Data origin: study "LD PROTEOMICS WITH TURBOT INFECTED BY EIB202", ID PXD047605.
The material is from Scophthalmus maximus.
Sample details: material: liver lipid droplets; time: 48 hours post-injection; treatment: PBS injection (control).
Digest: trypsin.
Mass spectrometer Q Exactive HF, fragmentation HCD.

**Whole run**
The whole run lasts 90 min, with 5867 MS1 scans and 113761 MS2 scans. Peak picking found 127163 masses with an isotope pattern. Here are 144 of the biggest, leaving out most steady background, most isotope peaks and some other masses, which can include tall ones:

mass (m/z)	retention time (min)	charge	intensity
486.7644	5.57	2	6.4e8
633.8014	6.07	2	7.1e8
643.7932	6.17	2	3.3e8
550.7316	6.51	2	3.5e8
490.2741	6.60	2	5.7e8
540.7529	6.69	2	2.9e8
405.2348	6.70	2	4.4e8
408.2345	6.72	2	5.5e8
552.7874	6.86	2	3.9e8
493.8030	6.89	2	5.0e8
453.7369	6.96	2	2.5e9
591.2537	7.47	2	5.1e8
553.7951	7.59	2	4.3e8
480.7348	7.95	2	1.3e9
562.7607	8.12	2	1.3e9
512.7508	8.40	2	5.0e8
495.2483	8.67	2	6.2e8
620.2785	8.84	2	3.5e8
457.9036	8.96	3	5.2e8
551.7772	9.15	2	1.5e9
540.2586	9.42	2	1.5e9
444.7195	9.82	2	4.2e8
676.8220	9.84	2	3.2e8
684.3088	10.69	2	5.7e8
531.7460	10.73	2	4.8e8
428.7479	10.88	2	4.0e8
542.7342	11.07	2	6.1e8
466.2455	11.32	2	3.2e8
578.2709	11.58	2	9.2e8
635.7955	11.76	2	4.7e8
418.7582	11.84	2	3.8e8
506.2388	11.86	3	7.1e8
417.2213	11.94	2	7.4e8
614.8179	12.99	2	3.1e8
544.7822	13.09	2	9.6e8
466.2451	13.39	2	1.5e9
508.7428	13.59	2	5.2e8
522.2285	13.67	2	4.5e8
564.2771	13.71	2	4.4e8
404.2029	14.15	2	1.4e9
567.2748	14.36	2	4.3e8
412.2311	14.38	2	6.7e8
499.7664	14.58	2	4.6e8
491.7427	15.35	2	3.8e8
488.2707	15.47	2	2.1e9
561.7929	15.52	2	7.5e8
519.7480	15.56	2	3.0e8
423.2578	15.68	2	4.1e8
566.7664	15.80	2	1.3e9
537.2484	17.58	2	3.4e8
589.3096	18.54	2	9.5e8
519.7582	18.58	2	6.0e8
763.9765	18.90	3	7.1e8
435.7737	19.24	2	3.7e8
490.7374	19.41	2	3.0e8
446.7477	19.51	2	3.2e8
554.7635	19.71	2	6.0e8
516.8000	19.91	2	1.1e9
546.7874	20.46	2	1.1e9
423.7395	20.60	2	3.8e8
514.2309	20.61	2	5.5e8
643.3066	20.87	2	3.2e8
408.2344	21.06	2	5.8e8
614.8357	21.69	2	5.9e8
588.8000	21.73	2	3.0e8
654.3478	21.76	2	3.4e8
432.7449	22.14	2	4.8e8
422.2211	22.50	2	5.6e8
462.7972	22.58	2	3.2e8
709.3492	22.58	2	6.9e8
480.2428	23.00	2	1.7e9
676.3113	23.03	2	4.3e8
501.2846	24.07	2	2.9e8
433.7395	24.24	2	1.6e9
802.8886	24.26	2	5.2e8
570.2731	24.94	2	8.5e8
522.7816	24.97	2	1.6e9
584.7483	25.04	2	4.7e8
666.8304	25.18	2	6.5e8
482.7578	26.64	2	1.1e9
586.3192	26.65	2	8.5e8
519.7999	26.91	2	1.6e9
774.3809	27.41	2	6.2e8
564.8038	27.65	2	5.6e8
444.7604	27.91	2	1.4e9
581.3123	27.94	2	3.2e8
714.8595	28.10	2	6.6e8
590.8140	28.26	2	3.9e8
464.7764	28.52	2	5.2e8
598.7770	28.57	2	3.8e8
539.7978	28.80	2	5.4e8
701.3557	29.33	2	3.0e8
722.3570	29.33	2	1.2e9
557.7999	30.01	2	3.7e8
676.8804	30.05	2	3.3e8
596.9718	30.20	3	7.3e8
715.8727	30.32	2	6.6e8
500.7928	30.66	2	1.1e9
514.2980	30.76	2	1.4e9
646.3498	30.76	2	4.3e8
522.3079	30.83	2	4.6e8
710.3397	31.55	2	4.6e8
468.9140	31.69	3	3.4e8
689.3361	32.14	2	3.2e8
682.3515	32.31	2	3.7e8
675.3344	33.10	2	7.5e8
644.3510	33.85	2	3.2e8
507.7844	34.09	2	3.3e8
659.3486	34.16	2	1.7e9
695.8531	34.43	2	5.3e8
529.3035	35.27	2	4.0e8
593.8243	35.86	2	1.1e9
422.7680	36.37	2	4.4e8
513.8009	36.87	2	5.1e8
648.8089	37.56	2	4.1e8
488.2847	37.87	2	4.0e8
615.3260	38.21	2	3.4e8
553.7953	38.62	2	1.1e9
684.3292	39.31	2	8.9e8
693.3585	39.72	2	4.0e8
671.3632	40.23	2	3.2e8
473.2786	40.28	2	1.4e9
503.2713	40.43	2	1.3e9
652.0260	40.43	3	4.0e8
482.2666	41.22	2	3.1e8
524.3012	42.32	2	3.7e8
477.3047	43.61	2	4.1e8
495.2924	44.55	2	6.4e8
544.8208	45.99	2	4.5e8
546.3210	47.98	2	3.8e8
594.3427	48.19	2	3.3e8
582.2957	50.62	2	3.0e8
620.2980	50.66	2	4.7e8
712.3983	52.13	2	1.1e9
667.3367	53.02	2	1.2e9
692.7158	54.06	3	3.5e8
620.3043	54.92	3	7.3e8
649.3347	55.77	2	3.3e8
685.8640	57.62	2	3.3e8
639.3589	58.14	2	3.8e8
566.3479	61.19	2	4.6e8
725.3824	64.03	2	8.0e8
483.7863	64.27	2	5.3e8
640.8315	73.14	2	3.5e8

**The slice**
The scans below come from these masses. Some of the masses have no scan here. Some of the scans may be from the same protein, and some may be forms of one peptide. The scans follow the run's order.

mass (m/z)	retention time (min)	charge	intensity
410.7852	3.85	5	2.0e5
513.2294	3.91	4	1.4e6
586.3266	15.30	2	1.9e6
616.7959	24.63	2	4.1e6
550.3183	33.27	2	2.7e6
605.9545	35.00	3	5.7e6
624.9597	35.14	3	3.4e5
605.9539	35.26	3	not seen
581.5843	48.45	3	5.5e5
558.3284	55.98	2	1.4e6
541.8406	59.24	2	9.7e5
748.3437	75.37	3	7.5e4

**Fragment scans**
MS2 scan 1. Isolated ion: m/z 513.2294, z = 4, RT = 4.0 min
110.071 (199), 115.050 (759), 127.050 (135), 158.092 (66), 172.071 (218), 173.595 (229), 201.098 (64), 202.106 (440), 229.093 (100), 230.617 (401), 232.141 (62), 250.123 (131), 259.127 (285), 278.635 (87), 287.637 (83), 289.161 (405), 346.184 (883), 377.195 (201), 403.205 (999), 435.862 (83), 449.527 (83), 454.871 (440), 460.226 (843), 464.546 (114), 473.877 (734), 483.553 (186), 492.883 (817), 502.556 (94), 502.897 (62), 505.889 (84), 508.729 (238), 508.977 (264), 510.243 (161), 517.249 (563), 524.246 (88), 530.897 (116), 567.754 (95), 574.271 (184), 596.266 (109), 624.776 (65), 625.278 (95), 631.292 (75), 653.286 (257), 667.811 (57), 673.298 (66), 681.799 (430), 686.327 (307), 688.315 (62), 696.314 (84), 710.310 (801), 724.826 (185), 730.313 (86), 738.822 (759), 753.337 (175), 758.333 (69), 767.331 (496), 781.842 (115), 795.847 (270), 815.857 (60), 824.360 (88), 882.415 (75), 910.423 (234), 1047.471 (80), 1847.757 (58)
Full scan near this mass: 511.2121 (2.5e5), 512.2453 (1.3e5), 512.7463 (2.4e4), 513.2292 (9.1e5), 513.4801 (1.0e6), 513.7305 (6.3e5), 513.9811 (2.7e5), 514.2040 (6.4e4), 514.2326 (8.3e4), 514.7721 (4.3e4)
Best candidate: YGRPPDSHHSGGGGGGGGGGGGGR, 99%
Source protein: Serine/arginine-rich splicing factor 2 (F2P81_015487, A0A6A4SIW5)
Ion assignments:
110.071,Imm-H
115.050,internal GG
158.092,y1-NH3+
172.071,internal GGG
173.595,y4++
202.106,y5++
229.093,internal GGGG
230.617,y6++
232.141,y2+
259.127,y7++
287.637,y8++
289.161,y3+
346.184,y4+
377.195,b3+
403.205,y5+
435.862,b13+++
454.871,b14+++
460.226,y6+
473.877,b15+++
492.883,b16+++
508.729,prec-H2O++++
508.977,prec-NH3++++
517.249,y7+
524.246,b9++
530.897,b18+++
567.754,b10++
574.271,y8+
596.266,b11++
624.776,b12++
625.278,b12++ isotope
631.292,y9+
653.286,b13++
673.298,b14-NH3++
681.799,b14++
686.327,b6+
688.315,y10+
710.310,b15++
730.313,b16-NH3++
738.822,b16++
758.333,b17-H2O++
767.331,b17++
795.847,b18++
824.360,b19++
882.415,a8+
910.423,b8+
1047.471,b9+

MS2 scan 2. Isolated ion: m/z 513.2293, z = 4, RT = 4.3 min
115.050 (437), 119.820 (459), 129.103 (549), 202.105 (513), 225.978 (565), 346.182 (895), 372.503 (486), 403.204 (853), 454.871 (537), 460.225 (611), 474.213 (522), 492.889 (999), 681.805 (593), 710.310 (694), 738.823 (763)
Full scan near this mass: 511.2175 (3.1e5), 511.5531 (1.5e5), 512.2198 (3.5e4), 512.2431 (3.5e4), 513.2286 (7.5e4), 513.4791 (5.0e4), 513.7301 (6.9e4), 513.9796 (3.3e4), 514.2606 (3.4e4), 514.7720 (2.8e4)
The same precursor as scan 1 and at about the same time. Recurring here: scan 1's b14+++, b15++, b16++, b16+++, y4+, y5+, y5++ and y6+.
Best candidate: YGRPPDSHHSGGGGGGGGGGGGGR, 90%
Source protein: Serine/arginine-rich splicing factor 2 (F2P81_015487, A0A6A4SIW5)
Ion assignments:
115.050,internal GG
202.105,y5++
346.182,y4+
403.204,y5+
454.871,b14+++
460.225,y6+
492.889,b16+++
681.805,b14++
710.310,b15++
738.823,b16++

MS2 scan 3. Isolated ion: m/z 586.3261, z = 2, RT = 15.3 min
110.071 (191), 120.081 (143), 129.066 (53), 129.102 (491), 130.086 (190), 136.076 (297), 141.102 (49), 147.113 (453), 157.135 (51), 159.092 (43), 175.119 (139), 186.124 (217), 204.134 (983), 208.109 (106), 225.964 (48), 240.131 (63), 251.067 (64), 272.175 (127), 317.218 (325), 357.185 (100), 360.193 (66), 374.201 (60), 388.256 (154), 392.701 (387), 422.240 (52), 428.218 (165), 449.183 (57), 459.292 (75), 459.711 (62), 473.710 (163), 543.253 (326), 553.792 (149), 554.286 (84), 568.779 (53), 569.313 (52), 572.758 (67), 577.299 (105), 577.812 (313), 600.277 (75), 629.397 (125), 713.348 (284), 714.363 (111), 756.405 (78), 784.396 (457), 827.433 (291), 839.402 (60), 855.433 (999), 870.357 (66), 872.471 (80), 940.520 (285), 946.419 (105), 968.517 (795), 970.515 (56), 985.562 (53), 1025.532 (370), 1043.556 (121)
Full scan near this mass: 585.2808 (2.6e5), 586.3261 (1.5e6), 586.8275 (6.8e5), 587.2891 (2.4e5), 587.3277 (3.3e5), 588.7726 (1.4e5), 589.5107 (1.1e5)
Best candidate: no confident match

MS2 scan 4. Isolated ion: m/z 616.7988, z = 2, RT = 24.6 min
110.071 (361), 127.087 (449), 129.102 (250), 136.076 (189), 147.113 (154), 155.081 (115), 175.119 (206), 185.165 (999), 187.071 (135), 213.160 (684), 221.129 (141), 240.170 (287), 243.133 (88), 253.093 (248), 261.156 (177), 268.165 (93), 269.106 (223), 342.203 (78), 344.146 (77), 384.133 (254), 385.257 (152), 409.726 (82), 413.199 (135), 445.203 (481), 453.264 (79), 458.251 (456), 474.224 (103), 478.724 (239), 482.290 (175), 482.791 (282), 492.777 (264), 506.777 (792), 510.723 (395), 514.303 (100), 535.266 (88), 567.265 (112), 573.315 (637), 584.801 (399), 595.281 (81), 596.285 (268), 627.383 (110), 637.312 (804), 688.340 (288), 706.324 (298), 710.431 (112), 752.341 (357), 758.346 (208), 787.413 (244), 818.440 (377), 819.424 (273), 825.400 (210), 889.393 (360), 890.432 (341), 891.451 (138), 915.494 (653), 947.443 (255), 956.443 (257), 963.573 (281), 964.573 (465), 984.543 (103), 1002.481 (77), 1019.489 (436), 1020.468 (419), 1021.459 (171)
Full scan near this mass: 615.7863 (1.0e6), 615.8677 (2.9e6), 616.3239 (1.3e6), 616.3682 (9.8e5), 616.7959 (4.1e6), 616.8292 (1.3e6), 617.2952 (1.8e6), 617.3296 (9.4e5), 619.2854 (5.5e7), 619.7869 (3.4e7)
Best candidate: VIMHDPFAM(+15.99)R, 90%
Source protein: phosphoenolpyruvate carboxykinase (GTP) (T1RKJ4)
Ion assignments:
110.071,Imm-H
175.119,y1+
185.165,a2+
213.160,b2+
384.133,internal MHD
445.203,y7++
478.724,y8-CH4SO++
510.723,y8++
535.266,y9-CH4SO++
567.265,y9++
573.315,y5-CH4SO+
584.801,prec-CH4SO++
596.285,b5+
637.312,y5+
688.340,y6-CH4SO+
752.341,y6+
825.400,y7-CH4SO+
889.393,y7+
956.443,y8-CH4SO+

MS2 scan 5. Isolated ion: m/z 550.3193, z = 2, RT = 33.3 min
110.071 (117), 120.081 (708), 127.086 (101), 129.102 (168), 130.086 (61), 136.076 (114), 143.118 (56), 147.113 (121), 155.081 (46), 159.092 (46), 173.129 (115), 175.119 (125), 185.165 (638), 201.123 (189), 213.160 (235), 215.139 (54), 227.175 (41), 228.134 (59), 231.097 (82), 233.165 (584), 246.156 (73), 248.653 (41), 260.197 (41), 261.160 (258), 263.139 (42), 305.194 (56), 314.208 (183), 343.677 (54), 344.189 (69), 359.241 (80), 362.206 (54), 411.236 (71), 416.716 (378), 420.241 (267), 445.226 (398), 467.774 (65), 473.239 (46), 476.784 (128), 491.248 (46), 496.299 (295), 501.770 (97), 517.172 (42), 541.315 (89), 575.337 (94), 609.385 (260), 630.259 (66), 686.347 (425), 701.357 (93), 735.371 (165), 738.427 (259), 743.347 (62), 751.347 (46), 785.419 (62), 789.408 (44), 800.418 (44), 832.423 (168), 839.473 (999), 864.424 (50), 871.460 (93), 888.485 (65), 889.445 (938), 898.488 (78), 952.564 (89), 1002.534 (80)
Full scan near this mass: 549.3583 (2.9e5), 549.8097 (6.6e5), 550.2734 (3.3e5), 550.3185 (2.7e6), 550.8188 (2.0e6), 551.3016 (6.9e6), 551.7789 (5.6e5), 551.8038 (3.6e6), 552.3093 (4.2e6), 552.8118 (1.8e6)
Best candidate: FLTEIHLAR, 99%
Source protein: Serine/arginine-rich splicing factor 2 (F2P81_015487, A0A6A4SIW5)
Ion assignments:
110.071,Imm-H
120.081,Imm-F
175.119,y1+
215.139,internal LT
231.097,internal TE
233.165,a2+
246.156,y2+
248.653,y4++
261.160,b2+
305.194,y5++
359.241,y3+
362.206,b3+
411.236,y7-H2O++
420.241,y7++
467.774,y8-H2O++
473.239,b4-H2O+
476.784,y8++
491.248,b4+
496.299,y4+
541.315,prec-H2O++
609.385,y5+
738.427,y6+
839.473,y7+
952.564,y8+

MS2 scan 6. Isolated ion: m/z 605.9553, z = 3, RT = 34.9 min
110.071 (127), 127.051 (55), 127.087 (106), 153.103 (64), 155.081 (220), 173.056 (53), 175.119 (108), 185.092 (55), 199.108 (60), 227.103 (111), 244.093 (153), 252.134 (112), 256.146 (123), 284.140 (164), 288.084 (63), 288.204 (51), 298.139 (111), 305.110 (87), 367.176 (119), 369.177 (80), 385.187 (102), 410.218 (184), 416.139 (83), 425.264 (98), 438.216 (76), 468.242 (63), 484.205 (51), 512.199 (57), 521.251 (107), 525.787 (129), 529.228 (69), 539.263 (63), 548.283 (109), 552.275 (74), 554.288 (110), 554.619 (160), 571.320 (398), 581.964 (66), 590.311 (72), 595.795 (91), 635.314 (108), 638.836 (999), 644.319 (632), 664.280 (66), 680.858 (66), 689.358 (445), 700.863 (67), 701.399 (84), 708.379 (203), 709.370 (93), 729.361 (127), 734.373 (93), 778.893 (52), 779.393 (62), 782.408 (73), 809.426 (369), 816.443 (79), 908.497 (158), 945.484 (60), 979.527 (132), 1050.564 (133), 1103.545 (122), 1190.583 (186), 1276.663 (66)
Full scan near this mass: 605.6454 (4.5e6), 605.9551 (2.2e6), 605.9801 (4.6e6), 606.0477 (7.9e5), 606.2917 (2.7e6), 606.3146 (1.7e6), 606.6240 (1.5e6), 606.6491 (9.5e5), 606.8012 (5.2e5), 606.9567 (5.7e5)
Best candidate: GDDQLPSGTEDYIHIR, 99%
Source protein: Serine/arginine-rich splicing factor 2 (F2P81_015487, A0A6A4SIW5)
Ion assignments:
110.071,Imm-H
173.056,b2+
175.119,y1+
288.084,b3+
288.204,y2+
416.139,b4+
425.264,y3+
512.199,b5-NH3+
529.228,b5+
552.275,y9++
595.795,y10++
635.314,y11-H2O++
644.319,y11++
700.863,y12++
701.399,y5+
816.443,y6+
945.484,y7+
1103.545,y9+
1190.583,y10+

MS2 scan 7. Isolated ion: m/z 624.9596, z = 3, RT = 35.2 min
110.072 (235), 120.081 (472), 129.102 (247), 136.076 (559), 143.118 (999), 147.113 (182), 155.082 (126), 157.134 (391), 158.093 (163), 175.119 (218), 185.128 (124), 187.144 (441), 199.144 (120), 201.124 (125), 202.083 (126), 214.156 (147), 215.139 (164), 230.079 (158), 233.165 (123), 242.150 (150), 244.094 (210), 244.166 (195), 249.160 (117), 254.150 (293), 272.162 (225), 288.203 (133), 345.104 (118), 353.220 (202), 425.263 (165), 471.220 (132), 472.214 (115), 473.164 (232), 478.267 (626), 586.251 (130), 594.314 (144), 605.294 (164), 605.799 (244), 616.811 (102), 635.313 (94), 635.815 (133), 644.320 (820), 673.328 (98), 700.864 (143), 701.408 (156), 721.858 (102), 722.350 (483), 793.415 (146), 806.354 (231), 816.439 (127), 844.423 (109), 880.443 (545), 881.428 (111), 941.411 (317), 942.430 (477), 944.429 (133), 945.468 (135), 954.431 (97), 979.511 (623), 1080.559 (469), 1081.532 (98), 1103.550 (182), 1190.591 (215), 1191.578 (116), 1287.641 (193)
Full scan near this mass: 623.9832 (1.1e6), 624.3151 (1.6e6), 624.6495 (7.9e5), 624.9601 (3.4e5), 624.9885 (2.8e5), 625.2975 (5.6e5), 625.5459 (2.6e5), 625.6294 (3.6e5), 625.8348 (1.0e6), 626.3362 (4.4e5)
Relative to scan 6, this peptide measures about 57.01 Da heavier. The peaks in common include scan 6's y2+, y3+, y5+, y6+, y9+, y10+, y11++ and y12++. Shifted by that mass: that scan's b3+ to 345.104, b4+ to 473.164, b5+ to 586.251.
Best candidate: (+57.02)-GDDQLPSGTEDYIHIR, 65% or GD(+57.02)DQLPSGTEDYIHIR, 5%
Source protein: Serine/arginine-rich splicing factor 2 (F2P81_015487, A0A6A4SIW5), if the peptide is right
Ion assignments, taking the likeliest candidate:
110.072,Imm-H
136.076,Imm-Y
158.093,y1-NH3+
175.119,y1+
202.083,a2+
230.079,b2+
288.203,y2+
345.104,b3+
425.263,y3+
473.164,b4+
586.251,b5+
635.313,y11-H2O++
635.815,y11-NH3++
644.320,y11++
700.864,y12++
701.408,y5+
816.439,y6+
1103.550,y9+
1190.591,y10+
1287.641,y11+

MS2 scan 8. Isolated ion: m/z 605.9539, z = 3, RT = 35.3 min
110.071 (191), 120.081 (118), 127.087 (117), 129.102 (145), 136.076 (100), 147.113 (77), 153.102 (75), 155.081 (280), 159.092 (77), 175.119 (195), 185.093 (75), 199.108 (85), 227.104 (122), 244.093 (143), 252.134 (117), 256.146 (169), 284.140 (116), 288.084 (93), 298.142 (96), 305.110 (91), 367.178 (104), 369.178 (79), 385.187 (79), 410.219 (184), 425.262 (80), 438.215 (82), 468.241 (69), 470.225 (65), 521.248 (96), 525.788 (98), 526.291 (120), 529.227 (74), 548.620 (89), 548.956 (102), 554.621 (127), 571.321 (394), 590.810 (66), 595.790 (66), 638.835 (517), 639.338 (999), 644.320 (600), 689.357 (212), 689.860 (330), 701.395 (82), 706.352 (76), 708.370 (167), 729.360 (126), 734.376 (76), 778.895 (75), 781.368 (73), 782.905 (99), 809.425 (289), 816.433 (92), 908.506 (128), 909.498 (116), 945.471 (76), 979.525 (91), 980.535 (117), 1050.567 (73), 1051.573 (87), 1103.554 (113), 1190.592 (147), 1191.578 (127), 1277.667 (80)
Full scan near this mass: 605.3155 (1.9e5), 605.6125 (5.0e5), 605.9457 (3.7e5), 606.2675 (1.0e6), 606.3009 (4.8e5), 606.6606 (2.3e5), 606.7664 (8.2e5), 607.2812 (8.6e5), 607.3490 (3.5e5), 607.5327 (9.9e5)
Same precursor as scan 6 and at about the same time. The peaks in common include scan 6's y1+, y3+, y6+, y7+, y9+, y10+, y10++ and y11++.
Best candidate: GDDQLPSGTEDYIHIR, 99%
Source protein: Serine/arginine-rich splicing factor 2 (F2P81_015487, A0A6A4SIW5)
Ion assignments:
110.071,Imm-H
136.076,Imm-Y
175.119,y1+
288.084,b3+
425.262,y3+
529.227,b5+
595.790,y10++
644.320,y11++
816.433,y6+
945.471,y7+
1103.554,y9+
1190.592,y10+

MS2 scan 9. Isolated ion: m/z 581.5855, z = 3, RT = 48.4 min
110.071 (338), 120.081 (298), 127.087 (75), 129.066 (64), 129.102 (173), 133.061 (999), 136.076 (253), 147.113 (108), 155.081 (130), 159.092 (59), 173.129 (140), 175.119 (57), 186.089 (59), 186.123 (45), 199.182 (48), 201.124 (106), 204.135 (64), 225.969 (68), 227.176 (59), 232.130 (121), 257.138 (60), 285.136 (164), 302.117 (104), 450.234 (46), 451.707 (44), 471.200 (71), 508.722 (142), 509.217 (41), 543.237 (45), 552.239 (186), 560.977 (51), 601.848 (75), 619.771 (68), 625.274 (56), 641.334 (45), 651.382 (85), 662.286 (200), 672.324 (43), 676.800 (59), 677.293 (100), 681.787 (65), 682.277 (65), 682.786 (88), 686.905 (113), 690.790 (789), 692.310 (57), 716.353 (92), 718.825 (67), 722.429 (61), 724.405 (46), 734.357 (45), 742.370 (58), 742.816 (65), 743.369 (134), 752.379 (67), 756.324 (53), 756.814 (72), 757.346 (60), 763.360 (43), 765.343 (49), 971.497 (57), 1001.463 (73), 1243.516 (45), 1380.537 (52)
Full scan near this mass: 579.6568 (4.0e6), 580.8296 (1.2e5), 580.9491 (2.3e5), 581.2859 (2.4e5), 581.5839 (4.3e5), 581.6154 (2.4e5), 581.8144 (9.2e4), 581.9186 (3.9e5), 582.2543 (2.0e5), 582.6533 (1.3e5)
Best candidate: none found

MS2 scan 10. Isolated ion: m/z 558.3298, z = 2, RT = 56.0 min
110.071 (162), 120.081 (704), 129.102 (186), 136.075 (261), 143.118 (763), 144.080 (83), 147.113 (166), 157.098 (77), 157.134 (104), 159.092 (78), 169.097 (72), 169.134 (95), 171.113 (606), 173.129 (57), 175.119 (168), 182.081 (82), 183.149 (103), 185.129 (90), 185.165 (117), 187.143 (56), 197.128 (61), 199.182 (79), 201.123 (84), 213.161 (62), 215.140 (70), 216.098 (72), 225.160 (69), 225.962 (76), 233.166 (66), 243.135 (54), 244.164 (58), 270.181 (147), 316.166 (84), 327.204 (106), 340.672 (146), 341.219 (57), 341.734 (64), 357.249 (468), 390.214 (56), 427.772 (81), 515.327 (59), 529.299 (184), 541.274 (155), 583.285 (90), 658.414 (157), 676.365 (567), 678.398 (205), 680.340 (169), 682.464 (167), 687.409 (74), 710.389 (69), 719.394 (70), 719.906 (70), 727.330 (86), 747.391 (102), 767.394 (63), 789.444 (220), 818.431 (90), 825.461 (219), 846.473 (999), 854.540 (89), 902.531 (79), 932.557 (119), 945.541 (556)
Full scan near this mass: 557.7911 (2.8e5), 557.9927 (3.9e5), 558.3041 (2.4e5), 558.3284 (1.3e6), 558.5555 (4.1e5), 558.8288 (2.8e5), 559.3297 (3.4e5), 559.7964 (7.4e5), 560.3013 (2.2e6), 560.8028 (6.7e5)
Best candidate: AVVGLFGDPLK, 99%
Source protein: Putative vacuolar protein sorting-associated protein 8-like (SMAX5B_008731, A0A2U9CFL2)
Ion assignments:
120.081,Imm-F
129.102,y1-H2O+
143.118,a2+
147.113,y1+
157.098,internal VG
171.113,b2+
270.181,b3+
327.204,b4+
357.249,y3+
529.299,y5+
676.365,y6+
789.444,y7+
846.473,y8+
945.541,y9+

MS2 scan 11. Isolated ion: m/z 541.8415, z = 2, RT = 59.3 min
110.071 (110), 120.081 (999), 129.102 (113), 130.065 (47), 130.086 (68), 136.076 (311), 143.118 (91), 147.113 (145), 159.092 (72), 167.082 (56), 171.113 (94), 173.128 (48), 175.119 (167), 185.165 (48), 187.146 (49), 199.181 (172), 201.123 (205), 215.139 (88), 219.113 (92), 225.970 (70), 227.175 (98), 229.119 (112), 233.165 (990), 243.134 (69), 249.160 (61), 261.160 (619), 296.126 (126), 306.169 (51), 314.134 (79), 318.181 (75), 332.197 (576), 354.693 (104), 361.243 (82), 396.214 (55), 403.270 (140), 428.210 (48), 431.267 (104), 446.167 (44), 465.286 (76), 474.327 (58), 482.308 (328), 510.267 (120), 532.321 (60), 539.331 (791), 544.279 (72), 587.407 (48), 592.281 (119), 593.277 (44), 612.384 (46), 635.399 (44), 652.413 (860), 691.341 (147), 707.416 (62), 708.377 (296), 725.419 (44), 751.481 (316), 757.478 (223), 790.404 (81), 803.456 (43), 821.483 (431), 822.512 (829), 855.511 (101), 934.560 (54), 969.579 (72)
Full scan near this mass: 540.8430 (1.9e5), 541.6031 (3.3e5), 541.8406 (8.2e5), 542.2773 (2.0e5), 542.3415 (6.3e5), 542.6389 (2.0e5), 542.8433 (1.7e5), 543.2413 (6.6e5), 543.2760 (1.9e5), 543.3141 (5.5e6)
Best candidate: LFAVIGPPLR, 99%
Source protein: Putative vacuolar protein sorting-associated protein 8-like (SMAX5B_008731, A0A2U9CFL2)
Ion assignments:
120.081,Imm-F
143.118,internal AV-CO
171.113,internal AV
175.119,y1+
219.113,internal FA
233.165,a2+
261.160,b2+
318.181,internal FAV
332.197,b3+
403.270,a4+
431.267,b4+
465.286,y4-NH3+
482.308,y4+
539.331,y5+
652.413,y6+
751.481,y7+
822.512,y8+
969.579,y9+
Probable co-eluting peptide: FLSM(+15.99)LLTLK (2+), giving y1+ 147.113, y3+ 361.243, y4+ 474.327, y7+ 821.483, y8+ 934.560

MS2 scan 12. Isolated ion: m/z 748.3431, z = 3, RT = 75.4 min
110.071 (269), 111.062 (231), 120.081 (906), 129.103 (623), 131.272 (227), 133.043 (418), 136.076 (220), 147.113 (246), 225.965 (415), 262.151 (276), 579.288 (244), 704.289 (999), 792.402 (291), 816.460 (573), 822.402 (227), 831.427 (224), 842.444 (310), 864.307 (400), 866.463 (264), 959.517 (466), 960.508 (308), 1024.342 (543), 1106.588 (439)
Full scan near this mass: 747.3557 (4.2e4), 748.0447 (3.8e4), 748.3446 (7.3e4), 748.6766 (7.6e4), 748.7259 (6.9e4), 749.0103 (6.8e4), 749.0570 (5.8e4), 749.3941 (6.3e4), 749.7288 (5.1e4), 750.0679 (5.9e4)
Best candidate: KLFDQVLDFLC(+57.02)C(+57.02)PDDDSR, 90%
Source protein: Putative vacuolar protein sorting-associated protein 8-like (SMAX5B_008731, A0A2U9CFL2)
Ion assignments:
120.081,Imm-F
133.043,Imm-C(cam)
262.151,y2+
704.289,y6+
864.307,y7+
959.517,b8+
1024.342,y8+
1106.588,b9+

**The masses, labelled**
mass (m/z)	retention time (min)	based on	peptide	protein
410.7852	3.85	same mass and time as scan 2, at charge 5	YGRPPDSHHSGGGGGGGGGGGGGR	Serine/arginine-rich splicing factor 2 (A0A6A4SIW5)
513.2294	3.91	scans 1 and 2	YGRPPDSHHSGGGGGGGGGGGGGR	Serine/arginine-rich splicing factor 2 (A0A6A4SIW5)
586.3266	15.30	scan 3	no label	-
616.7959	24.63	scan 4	VIMHDPFAM(+15.99)R	phosphoenolpyruvate carboxykinase (GTP) (T1RKJ4)
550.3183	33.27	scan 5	FLTEIHLAR	Serine/arginine-rich splicing factor 2 (A0A6A4SIW5)
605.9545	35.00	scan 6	GDDQLPSGTEDYIHIR	Serine/arginine-rich splicing factor 2 (A0A6A4SIW5)
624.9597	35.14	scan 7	(+57.02)-GDDQLPSGTEDYIHIR (uncertain)	Serine/arginine-rich splicing factor 2 (A0A6A4SIW5), if the peptide is right
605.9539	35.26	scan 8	GDDQLPSGTEDYIHIR	Serine/arginine-rich splicing factor 2 (A0A6A4SIW5)
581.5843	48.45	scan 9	no label	-
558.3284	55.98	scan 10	AVVGLFGDPLK	Putative vacuolar protein sorting-associated protein 8-like (A0A2U9CFL2)
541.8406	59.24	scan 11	LFAVIGPPLR	Putative vacuolar protein sorting-associated protein 8-like (A0A2U9CFL2)
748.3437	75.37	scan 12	KLFDQVLDFLC(+57.02)C(+57.02)PDDDSR	Putative vacuolar protein sorting-associated protein 8-like (A0A2U9CFL2)

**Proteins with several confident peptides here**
- Scans 1, 2, 5, 6 and 8: 3 peptides of Serine/arginine-rich splicing factor 2 (F2P81_015487, A0A6A4SIW5). These scans cover residues 92-115, 238-253 and 315-323 of its 332 residues. Scan 7 may belong here too.
- Scans 10, 11 and 12: 3 peptides of Putative vacuolar protein sorting-associated protein 8-like (SMAX5B_008731, A0A2U9CFL2). These scans cover residues 502-512, 672-681 and 826-843 of its 1391 residues.